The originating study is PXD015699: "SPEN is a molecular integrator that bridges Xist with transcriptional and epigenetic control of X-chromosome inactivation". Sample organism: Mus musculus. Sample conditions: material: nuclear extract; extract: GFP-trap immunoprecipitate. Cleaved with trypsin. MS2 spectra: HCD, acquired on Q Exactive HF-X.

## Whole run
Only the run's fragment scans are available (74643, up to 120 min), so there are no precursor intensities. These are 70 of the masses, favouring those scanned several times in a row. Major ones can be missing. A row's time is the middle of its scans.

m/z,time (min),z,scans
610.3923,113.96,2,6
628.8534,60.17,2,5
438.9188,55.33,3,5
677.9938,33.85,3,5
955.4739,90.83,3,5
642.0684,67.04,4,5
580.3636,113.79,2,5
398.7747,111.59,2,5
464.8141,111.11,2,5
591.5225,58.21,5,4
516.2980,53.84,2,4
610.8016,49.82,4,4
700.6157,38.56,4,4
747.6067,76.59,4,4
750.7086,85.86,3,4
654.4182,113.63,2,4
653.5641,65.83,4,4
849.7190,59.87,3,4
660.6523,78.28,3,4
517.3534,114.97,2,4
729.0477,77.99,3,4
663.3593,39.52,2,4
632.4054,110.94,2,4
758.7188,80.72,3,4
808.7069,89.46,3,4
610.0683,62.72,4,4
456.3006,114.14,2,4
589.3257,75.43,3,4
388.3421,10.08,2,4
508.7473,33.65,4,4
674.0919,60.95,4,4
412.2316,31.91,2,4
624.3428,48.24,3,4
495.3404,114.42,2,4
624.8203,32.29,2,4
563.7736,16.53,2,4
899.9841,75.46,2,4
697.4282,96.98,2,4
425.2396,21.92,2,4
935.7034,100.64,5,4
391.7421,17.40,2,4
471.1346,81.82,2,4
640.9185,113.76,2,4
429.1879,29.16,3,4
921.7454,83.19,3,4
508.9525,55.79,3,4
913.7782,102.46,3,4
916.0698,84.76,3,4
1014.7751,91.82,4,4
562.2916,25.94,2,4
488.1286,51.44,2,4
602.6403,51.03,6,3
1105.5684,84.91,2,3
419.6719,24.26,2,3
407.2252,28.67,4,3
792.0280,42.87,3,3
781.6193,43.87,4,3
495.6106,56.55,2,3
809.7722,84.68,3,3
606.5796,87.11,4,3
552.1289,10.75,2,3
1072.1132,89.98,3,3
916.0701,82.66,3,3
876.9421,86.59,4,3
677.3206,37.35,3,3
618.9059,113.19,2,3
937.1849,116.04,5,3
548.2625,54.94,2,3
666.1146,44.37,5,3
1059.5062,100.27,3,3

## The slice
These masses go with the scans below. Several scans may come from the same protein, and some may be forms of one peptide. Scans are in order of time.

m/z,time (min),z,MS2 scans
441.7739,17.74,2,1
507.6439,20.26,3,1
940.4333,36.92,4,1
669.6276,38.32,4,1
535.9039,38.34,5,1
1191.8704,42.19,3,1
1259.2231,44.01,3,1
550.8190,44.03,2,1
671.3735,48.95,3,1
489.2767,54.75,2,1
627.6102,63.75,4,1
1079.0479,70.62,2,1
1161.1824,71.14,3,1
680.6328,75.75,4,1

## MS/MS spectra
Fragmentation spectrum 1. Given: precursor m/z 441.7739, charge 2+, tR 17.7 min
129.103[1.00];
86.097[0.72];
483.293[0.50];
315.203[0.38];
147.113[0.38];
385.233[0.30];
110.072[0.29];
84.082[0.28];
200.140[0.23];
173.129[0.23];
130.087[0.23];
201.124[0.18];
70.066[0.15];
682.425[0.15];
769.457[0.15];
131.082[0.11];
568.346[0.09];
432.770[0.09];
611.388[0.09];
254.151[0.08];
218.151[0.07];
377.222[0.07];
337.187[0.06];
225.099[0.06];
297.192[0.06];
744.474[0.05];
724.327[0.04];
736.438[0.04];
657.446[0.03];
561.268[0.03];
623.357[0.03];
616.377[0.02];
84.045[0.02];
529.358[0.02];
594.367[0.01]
Peptide matches: {"LSAKPAPAK": "almost certain"}
Fragment matches:
| m/z | ion |
|---|---|
| 70.066 | P immonium |
| 84.082 | K-NH3 immonium |
| 86.097 | L/I immonium |
| 129.103 | y1-H2O |
| 130.087 | y1-NH3 |
| 147.113 | y1 |
| 173.129 | a2 |
| 200.140 | y2-H2O |
| 201.124 | b2 |
| 218.151 | y2 |
| 254.151 | b3-H2O |
| 297.192 | y3-H2O |
| 315.203 | y3 |
| 337.187 | internal PAPA |
| 385.233 | y8^2 |
| 432.770 | p-H2O^2 |
| 483.293 | y5 |
| 568.346 | b6 |
| 594.367 | y6-NH3 |
| 611.388 | y6 |
| 682.425 | y7 |
| 736.438 | b8 |
| 769.457 | y8 |

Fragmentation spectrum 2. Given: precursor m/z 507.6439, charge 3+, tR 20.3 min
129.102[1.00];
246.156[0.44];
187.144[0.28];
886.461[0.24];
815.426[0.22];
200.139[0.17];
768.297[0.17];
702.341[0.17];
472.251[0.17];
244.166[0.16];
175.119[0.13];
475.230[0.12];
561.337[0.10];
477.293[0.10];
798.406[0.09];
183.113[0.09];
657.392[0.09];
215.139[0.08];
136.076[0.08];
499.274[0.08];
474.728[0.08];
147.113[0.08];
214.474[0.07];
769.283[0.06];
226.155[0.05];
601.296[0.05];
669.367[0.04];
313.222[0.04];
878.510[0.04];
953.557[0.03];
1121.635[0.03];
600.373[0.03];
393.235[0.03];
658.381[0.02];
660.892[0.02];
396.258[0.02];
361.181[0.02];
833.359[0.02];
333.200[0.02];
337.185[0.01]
Peptide matches: {"LSAKPAPAKVDAKPK": "highly likely"}
Fragment matches:
| m/z | ion |
|---|---|
| 129.102 | y1-H2O |
| 147.113 | y1 |
| 183.113 | b2-H2O |
| 226.155 | y2-H2O |
| 244.166 | y2 |
| 333.200 | b7^2 |
| 477.293 | y9^2 |
| 561.337 | y11^2 |
| 657.392 | y6 |
Another precursor seems to contribute: KALTEPEAR (2+), giving y1 175.119, b2 200.139, y2 246.156, b3 313.222, y4 472.251, y5 601.296, y6 702.341, y7 815.426, y8 886.461

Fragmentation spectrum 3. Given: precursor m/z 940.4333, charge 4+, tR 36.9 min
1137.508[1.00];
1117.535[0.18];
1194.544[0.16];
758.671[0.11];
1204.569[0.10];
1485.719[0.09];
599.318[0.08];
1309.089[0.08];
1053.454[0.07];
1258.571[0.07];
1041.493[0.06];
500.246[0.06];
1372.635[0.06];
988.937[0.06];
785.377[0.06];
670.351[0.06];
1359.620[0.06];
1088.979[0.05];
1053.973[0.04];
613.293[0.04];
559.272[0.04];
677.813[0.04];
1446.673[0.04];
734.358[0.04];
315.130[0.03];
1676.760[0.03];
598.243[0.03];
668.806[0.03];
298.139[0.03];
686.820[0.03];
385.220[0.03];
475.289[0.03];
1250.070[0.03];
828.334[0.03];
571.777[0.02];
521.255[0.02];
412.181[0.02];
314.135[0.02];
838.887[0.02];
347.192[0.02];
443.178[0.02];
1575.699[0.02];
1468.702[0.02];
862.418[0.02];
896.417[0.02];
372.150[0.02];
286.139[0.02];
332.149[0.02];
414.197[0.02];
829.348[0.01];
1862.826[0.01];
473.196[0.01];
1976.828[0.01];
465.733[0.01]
Peptide matches: {"GKQADVADQQTTELPAENGETENQSPASEEEKEAK": "almost certain"}
Fragment matches:
| m/z | ion |
|---|---|
| 286.139 | internal ADV |
| 298.139 | internal PAE |
| 315.130 | internal QAD |
| 347.192 | y3 |
| 372.150 | internal DQQ |
| 385.220 | b4 |
| 412.181 | internal PAEN |
| 414.197 | internal QADV |
| 473.196 | internal DQQT |
| 475.289 | y4 |
| 500.246 | b5 |
| 521.255 | b10^2 |
| 559.272 | y10^2 |
| 571.777 | b11^2 |
| 598.243 | internal PAENGE |
| 599.318 | b6 |
| 613.293 | b12-H2O^2 |
| 670.351 | b7 |
| 677.813 | b13-H2O^2 |
| 686.820 | b13^2 |
| 734.358 | b14-H2O^2 |
| 758.671 | y21^3 |
| 785.377 | b8 |
| 838.887 | y15^2 |
| 862.418 | y7 |
| 896.417 | b9-NH3 |
| 988.937 | y18^2 |
| 1041.493 | b10 |
| 1053.454 | y19^2 |
| 1088.979 | y20^2 |
| 1117.535 | y10 |
| 1137.508 | y21^2 |
| 1204.569 | y11 |
| 1258.571 | y23^2 |
| 1309.089 | y24^2 |
| 1359.620 | y25^2 |
| 1372.635 | b13 |
| 1446.673 | y13 |
| 1468.702 | b14-NH3 |
| 1485.719 | b14 |
| 1575.699 | y14 |
| 1676.760 | y15 |
| 1862.826 | y17 |

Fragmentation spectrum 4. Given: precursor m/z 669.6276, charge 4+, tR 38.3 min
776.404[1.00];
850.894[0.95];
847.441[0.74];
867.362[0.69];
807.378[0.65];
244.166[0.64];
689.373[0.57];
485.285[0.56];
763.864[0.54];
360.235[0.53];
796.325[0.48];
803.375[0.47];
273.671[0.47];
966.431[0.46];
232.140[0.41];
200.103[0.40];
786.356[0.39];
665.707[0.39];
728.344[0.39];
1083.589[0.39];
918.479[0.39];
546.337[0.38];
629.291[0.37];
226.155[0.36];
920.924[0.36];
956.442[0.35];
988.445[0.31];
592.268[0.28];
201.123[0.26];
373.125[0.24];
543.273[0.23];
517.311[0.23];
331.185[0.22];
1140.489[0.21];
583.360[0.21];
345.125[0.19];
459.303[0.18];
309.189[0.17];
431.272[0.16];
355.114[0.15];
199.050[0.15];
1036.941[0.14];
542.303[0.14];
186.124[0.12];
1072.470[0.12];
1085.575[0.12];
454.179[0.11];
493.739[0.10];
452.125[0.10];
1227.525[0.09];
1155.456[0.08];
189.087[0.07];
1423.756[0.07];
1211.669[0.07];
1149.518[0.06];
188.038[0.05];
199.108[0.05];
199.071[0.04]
Peptide matches: {"VTNVNKQPKPTASVKPVQMEALAPK": "about even"}
Fragment matches:
| m/z | ion |
|---|---|
| 201.123 | b2 |
| 226.155 | y2-H2O |
| 244.166 | y2 |
| 542.303 | y10^2 |
| 1083.589 | y10 |
| 1211.669 | y11 |

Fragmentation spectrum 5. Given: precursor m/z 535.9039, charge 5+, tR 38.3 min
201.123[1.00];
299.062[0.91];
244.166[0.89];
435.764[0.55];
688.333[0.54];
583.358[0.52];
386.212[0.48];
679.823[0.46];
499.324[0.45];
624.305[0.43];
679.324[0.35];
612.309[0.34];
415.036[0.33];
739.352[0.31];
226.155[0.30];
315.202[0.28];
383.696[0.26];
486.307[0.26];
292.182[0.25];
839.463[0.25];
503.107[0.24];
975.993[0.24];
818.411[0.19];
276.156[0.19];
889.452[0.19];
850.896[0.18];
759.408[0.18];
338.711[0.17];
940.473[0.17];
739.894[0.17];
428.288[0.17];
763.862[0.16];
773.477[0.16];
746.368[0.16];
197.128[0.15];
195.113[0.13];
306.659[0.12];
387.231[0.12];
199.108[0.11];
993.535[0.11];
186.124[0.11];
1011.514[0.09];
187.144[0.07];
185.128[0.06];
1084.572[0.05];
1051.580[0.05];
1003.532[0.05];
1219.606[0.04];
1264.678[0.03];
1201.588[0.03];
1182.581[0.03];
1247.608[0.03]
Peptide matches: {"VTNVNKQPKPTASVKPVQMEALAPK": "highly likely"}
Fragment matches:
| m/z | ion |
|---|---|
| 201.123 | b2 |
| 226.155 | y2-H2O |
| 244.166 | y2 |
| 315.202 | y3 |
| 428.288 | y4 |
| 499.324 | y5 |
| 759.408 | y7 |

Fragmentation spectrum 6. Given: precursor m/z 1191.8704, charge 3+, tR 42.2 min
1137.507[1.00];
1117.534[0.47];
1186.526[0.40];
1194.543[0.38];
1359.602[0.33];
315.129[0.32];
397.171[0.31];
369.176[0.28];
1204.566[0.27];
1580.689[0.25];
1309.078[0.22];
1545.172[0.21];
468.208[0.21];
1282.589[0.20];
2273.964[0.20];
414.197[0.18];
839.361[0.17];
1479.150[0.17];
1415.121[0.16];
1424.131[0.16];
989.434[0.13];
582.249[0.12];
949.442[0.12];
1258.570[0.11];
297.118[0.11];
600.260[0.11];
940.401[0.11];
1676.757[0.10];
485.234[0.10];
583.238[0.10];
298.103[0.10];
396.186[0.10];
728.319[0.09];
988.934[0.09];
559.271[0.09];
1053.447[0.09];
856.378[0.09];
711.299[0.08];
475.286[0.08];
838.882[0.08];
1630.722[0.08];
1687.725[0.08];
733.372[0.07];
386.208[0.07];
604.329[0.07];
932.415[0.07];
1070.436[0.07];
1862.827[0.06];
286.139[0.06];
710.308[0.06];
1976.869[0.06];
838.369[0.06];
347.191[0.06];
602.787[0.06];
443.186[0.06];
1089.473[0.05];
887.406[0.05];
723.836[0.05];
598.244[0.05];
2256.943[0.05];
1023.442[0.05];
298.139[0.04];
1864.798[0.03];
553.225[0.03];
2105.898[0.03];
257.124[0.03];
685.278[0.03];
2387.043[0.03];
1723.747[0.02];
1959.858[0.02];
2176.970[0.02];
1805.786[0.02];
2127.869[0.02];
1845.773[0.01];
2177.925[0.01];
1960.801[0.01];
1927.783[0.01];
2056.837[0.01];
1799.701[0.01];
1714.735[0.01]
Relative to scan 3, the neutral mass is about 185.11 Da lighter. The peaks in common include scan 3's y15^2, y17, y18^2, y19^2, y21^2, y23^2, y24^2 and y25^2. Shifted by that mass: scan 3's b5 to 315.129 (b3 here), b6 to 414.197 (b4 here), b7 to 485.234 (b5 here), b8 to 600.260 (b6 here), b10 to 856.378 (b8 here).
Peptide matches: {"QADVADQQTTELPAENGETENQSPASEEEKEAK": "almost certain"}
Fragment matches:
| m/z | ion |
|---|---|
| 257.124 | internal QQ |
| 286.139 | internal ADV |
| 297.118 | b3-H2O |
| 298.103 | b3-NH3 |
| 298.139 | internal PAE |
| 315.129 | b3 |
| 347.191 | y3 |
| 396.186 | b4-H2O |
| 397.171 | b4-NH3 |
| 414.197 | b4 |
| 443.186 | internal ADQQ |
| 468.208 | b5-NH3 |
| 475.286 | y4 |
| 485.234 | b5 |
| 559.271 | y10^2 |
| 582.249 | b6-H2O |
| 583.238 | b6-NH3 |
| 598.244 | internal PAENGE |
| 600.260 | b6 |
| 602.787 | y11^2 |
| 604.329 | y5 |
| 710.308 | b7-H2O |
| 711.299 | b7-NH3 |
| 723.836 | y13^2 |
| 728.319 | b7 |
| 733.372 | y6 |
| 838.369 | b8-H2O |
| 838.882 | y15^2 |
| 856.378 | b8 |
| 932.415 | y8-NH3 |
| 940.401 | b9-NH3 |
| 949.442 | y8 |
| 988.934 | y18^2 |
| 989.434 | y18^2 isotope |
| 1053.447 | y19^2 |
| 1117.534 | y10 |
| 1137.507 | y21^2 |
| 1204.566 | y11 |
| 1258.570 | y23^2 |
| 1282.589 | b12-H2O |
| 1309.078 | y24^2 |
| 1359.602 | y25^2 |
| 1415.121 | y26-NH3^2 |
| 1479.150 | y27-NH3^2 |
| 1545.172 | y28^2 |
| 1580.689 | y29^2 |
| 1676.757 | y15 |
| 1714.735 | y32-NH3^2 |
| 1805.786 | y16 |
| 1845.773 | y17-NH3 |
| 1862.827 | y17 |
| 1976.869 | y18 |
| 2105.898 | y19 |
| 2256.943 | y21-NH3 |

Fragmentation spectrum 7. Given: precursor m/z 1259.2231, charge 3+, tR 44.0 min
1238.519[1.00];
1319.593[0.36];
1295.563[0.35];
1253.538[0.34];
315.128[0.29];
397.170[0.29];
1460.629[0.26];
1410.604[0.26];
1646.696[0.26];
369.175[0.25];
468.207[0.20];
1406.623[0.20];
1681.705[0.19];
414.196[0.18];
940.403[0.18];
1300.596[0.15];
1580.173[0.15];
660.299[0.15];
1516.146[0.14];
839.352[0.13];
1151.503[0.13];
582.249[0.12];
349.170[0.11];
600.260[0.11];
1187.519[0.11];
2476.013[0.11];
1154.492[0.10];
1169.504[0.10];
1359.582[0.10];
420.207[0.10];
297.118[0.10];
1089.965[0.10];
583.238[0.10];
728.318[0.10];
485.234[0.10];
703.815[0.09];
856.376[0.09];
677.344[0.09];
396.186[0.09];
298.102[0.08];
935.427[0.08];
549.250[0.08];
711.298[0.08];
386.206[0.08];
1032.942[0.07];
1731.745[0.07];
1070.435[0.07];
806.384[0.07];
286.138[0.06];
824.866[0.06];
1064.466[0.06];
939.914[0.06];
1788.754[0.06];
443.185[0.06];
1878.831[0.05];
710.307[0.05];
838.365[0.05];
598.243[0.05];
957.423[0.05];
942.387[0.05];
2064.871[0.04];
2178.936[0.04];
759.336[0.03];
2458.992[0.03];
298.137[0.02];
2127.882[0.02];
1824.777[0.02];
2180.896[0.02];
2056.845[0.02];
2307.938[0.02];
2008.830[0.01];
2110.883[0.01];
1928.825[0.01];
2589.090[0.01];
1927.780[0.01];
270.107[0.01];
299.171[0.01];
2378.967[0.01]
Compared with scan 6, this peptide measures about 202.06 Da heavier. Recurring here: scan 6's b3, b4, b5, b6, b7 and b8. Shifted by that mass: scan 6's y3 to 549.250 (y5 here), y4 to 677.344 (y6 here), y5 to 806.384 (y7 here), y6 to 935.427 (y8 here), y8 to 1151.503 (y10 here).
Peptide matches: {"QADVADQQTTELPAENGETENQSPASEEEKEAKSD": "almost certain"}
Fragment matches:
| m/z | ion |
|---|---|
| 286.138 | internal ADV |
| 297.118 | b3-H2O |
| 298.102 | b3-NH3 |
| 298.137 | internal PAE |
| 315.128 | b3 |
| 349.170 | y3 |
| 396.186 | b4-H2O |
| 397.170 | b4-NH3 |
| 414.196 | b4 |
| 420.207 | y4 |
| 443.185 | internal ADQQ |
| 468.207 | b5-NH3 |
| 485.234 | b5 |
| 549.250 | y5 |
| 582.249 | b6-H2O |
| 583.238 | b6-NH3 |
| 598.243 | internal PAENGE |
| 600.260 | b6 |
| 660.299 | y12^2 |
| 677.344 | y6 |
| 703.815 | y13^2 |
| 710.307 | b7-H2O |
| 711.298 | b7-NH3 |
| 728.318 | b7 |
| 759.336 | y14-NH3^2 |
| 806.384 | y7 |
| 824.866 | y15^2 |
| 838.365 | b8-H2O |
| 839.352 | b8-NH3 |
| 856.376 | b8 |
| 935.427 | y8 |
| 939.914 | y17^2 |
| 940.403 | b9-NH3 |
| 957.423 | b9 |
| 1032.942 | y19^2 |
| 1064.466 | y9 |
| 1089.965 | y20^2 |
| 1151.503 | y10 |
| 1154.492 | y21^2 |
| 1169.504 | b11-H2O |
| 1187.519 | b11 |
| 1238.519 | y23^2 |
| 1253.538 | p-NH3^3 |
| 1300.596 | b12 |
| 1319.593 | y12 |
| 1359.582 | y25^2 |
| 1406.623 | y13 |
| 1460.629 | y27^2 |
| 1516.146 | y28-NH3^2 |
| 1580.173 | y29-NH3^2 |
| 2064.871 | y19 |
| 2110.883 | b20-NH3 |

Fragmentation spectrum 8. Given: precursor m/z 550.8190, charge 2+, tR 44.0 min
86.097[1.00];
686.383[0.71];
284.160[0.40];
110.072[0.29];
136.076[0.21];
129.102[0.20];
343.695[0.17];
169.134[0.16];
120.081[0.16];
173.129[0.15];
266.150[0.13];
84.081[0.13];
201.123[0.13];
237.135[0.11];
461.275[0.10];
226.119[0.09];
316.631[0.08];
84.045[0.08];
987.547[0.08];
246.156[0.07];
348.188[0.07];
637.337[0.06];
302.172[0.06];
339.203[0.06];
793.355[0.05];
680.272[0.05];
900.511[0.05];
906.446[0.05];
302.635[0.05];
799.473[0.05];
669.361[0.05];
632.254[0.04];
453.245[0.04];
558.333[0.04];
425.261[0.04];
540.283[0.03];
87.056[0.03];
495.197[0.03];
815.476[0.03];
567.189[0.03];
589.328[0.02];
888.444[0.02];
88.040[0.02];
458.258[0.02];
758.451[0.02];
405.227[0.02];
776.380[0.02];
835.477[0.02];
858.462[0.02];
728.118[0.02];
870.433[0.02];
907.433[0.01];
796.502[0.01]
Peptide matches: {"ISTIPQLNSK": "almost certain"}
Fragment matches:
| m/z | ion |
|---|---|
| 84.045 | Q-NH3 immonium |
| 84.081 | K-NH3 immonium |
| 86.097 | L/I immonium |
| 87.056 | N immonium |
| 129.102 | y1-H2O |
| 173.129 | a2 |
| 201.123 | b2 |
| 226.119 | internal PQ |
| 284.160 | b3-H2O |
| 302.172 | b3 |
| 339.203 | internal IPQ |
| 343.695 | y6^2 |
| 348.188 | y3 |
| 453.245 | internal PQLN |
| 461.275 | y4 |
| 589.328 | y5 |
| 669.361 | y6-NH3 |
| 686.383 | y6 |
| 799.473 | y7 |
| 900.511 | y8 |
| 987.547 | y9 |

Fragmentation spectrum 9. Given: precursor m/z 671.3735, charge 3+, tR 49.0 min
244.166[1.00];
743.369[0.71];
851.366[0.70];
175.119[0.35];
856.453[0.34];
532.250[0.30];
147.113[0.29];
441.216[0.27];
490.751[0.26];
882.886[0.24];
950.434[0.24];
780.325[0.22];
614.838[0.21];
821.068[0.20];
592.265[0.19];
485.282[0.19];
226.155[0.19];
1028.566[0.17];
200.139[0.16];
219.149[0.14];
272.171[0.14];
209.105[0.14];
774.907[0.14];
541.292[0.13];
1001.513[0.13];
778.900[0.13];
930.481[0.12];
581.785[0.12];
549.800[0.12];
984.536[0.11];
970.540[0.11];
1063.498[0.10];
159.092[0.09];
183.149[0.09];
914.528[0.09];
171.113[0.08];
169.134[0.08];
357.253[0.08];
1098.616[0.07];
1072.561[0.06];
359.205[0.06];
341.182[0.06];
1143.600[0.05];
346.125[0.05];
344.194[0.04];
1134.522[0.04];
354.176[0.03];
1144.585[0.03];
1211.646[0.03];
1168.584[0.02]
Peptide matches: {"RPTVSSDLKNIDTEVIPK": "highly likely"}
Fragment matches:
| m/z | ion |
|---|---|
| 147.113 | y1 |
| 226.155 | y2-H2O |
| 244.166 | y2 |
| 346.125 | internal DTE |
| 357.253 | y3 |
| 549.800 | b10^2 |
| 743.369 | b7 |
| 778.900 | b14^2 |
| 856.453 | b8 |
| 914.528 | y8 |
| 1028.566 | y9 |
Another precursor seems to contribute: TPAAAAAMNLASPR (2+), giving y1 175.119, y2 272.171, b4 341.182, y3 359.205, y9 930.481, y11 1072.561, y12 1143.600

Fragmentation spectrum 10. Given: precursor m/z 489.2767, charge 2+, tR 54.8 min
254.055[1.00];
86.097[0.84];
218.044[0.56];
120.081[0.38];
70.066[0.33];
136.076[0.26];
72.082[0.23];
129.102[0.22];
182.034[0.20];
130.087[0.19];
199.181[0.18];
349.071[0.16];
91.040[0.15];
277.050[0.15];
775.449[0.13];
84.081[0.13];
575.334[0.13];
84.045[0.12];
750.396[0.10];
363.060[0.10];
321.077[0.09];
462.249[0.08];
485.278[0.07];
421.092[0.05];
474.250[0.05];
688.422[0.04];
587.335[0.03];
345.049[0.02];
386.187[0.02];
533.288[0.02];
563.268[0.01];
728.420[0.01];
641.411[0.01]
Peptide matches: {"TTSILCLAR": "almost certain"}
Fragment matches:
| m/z | ion |
|---|---|
| 86.097 | L/I immonium |
| 462.249 | y4 |
| 575.334 | y5 |
| 688.422 | y6 |
| 775.449 | y7 |

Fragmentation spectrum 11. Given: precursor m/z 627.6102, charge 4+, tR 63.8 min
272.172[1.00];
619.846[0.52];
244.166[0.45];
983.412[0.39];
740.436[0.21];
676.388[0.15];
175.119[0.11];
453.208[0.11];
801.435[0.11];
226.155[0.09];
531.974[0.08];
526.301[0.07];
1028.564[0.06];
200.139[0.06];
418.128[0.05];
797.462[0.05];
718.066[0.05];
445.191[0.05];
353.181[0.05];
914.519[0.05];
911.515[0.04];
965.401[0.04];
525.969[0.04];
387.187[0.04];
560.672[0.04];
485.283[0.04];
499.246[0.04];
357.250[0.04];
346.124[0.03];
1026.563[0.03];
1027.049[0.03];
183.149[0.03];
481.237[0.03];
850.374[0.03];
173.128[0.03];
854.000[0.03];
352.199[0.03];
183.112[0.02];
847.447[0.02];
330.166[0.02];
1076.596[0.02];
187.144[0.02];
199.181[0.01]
Against scan 9, the neutral mass is about 495.31 Da heavier. The peaks in common include that scan's y2, y3, y8 and y9. Shifted by that mass, divided by the ion's charge: that scan's b10^2 to 797.462 (b14^2 here), b14^2 to 1026.563 (b18^2 here).
Peptide matches: {"(+42.01)-ALLRRPTVSSDLKNIDTEVIPK": "highly likely"}
Fragment matches:
| m/z | ion |
|---|---|
| 226.155 | y2-H2O |
| 244.166 | y2 |
| 330.166 | internal IDT |
| 346.124 | internal DTE |
| 357.250 | y3 |
| 445.191 | internal DTEV |
| 531.974 | b14^3 |
| 619.846 | b11^2 |
| 676.388 | b12^2 |
| 740.436 | b13^2 |
| 797.462 | b14^2 |
| 801.435 | y7 |
| 854.000 | b15^2 |
| 911.515 | b16^2 |
| 914.519 | y8 |
| 1026.563 | b18^2 |
| 1028.564 | y9 |

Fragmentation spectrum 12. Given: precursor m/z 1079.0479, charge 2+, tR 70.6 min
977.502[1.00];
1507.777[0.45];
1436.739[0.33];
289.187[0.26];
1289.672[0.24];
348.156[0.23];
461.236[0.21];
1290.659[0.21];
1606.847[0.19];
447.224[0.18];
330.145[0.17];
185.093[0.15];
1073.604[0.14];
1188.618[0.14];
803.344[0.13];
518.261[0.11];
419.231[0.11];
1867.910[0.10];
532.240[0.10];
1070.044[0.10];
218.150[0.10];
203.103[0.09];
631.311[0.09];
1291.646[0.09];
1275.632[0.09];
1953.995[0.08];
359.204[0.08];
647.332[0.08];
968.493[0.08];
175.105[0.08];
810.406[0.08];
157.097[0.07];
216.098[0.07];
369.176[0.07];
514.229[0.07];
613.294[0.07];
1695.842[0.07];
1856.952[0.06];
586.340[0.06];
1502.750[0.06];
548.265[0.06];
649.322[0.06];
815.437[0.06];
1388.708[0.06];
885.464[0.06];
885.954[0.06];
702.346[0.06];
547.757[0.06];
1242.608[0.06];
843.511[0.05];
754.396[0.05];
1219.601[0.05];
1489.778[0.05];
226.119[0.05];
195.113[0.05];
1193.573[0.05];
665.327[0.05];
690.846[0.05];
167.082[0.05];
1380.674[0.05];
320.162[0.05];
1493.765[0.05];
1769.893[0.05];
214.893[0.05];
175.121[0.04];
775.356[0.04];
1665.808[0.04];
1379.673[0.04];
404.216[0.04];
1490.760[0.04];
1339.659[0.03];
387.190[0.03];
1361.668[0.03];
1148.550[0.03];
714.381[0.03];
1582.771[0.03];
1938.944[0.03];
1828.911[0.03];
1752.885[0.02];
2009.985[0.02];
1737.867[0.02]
Peptide matches: {"SQLGPTANLSLEMGTGQLPSR": "more likely than not"}
Fragment matches:
| m/z | ion |
|---|---|
| 175.121 | y1 |
| 216.098 | b2 |
| 359.204 | y3 |
| 369.176 | b4-NH3 |
| 815.437 | y8 |
| 1070.044 | p-H2O^2 |
| 1188.618 | y11 |
| 1275.632 | y12 |
| 1388.708 | y13 |
| 1502.750 | y14 |
| 1828.911 | y18 |

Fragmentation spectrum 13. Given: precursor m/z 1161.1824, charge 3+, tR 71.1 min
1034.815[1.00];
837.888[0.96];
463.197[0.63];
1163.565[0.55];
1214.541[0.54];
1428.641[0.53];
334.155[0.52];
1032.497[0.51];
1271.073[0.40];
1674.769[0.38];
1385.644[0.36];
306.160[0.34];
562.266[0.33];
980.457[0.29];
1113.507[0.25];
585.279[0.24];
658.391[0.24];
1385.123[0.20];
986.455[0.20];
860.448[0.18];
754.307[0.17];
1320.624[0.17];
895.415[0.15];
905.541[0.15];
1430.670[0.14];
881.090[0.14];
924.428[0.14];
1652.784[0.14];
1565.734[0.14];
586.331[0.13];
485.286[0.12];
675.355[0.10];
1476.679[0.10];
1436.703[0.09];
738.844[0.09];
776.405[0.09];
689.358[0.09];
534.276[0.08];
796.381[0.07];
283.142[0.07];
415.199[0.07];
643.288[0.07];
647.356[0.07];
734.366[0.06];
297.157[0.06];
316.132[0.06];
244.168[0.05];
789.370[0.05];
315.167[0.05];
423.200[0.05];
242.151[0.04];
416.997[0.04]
Peptide matches: unassigned

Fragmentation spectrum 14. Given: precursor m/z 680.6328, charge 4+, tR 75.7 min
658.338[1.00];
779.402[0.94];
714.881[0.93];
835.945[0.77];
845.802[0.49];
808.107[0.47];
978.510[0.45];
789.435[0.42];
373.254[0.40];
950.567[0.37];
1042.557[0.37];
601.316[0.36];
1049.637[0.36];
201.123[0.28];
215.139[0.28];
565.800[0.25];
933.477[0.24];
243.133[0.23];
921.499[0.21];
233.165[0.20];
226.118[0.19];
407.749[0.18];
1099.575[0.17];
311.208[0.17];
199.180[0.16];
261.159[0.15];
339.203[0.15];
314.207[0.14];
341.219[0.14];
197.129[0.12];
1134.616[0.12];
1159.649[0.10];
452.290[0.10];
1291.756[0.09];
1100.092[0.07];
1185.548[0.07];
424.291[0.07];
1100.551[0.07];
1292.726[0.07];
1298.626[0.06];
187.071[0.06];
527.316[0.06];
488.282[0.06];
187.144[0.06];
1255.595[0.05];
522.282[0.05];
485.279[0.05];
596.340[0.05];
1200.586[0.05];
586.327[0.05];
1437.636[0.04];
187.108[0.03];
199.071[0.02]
Peptide matches: {"ALLGPALKDAVLELNASNDRGIDVVR": "almost certain"}
Fragment matches:
| m/z | ion |
|---|---|
| 187.071 | internal DA |
| 215.139 | internal LE-CO |
| 226.118 | internal GPA |
| 243.133 | internal LE |
| 339.203 | internal LGPA |
| 373.254 | y3 |
| 407.749 | y7^2 |
| 424.291 | a5 |
| 452.290 | b5 |
| 488.282 | y4 |
| 522.282 | y9^2 |
| 565.800 | y10^2 |
| 596.340 | internal PALKDA |
| 601.316 | y11^2 |
| 658.338 | y12^2 |
| 714.881 | y13^2 |
| 779.402 | y14^2 |
| 808.107 | y23^3 |
| 835.945 | y15^2 |
| 845.802 | y24^3 |
| 950.567 | b10 |
| 978.510 | y18^2 |
| 1042.557 | y19^2 |
| 1049.637 | b11 |
| 1134.616 | y21^2 |
| 1291.756 | b13 |

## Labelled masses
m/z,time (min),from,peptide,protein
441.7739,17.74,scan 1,LSAKPAPAK,Hmgn1
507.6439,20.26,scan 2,LSAKPAPAKVDAKPK,Hmgn1
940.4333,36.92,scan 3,GKQADVADQQTTELPAENGETENQSPASEEEKEAK,Hmgn1
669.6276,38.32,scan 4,VTNVNKQPKPTASVKPVQMEALAPK (uncertain),"Ccnb2, if the peptide is right"
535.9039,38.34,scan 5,VTNVNKQPKPTASVKPVQMEALAPK,Ccnb2
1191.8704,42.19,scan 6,QADVADQQTTELPAENGETENQSPASEEEKEAK,Hmgn1
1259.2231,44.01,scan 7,QADVADQQTTELPAENGETENQSPASEEEKEAKSD,Hmgn1
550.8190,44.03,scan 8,ISTIPQLNSK,Ccnb2
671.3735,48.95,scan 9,RPTVSSDLKNIDTEVIPK,Ccnb2
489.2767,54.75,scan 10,TTSILCLAR,Rfc2
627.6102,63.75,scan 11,(+42.01)-ALLRRPTVSSDLKNIDTEVIPK,Ccnb2
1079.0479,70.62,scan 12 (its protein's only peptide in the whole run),SQLGPTANLSLEMGTGQLPSR (uncertain),"Arnt, if the peptide is right (rests on one peptide)"
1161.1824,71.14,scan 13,not assigned,-
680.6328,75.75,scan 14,ALLGPALKDAVLELNASNDRGIDVVR,Rfc2

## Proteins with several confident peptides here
- Scans 1, 2, 3, 6 and 7: 5 peptides of Non-histone chromosomal protein HMG-14 (Hmgn1, P18608). These scans cover residues 23-37 and 60-96 of its 96 residues.
- Scans 5, 8, 9 and 11: 4 peptides of G2/mitotic-specific cyclin-B2 (Ccnb2, P30276). These scans cover residues 2-23, 65-89 and 376-385 of its 398 residues. Scan 4 may belong here too.
- Scans 10 and 14: 2 peptides of Replication factor C subunit 2 (Rfc2, Q9WUK4). These scans cover residues 78-112 of its 349 residues.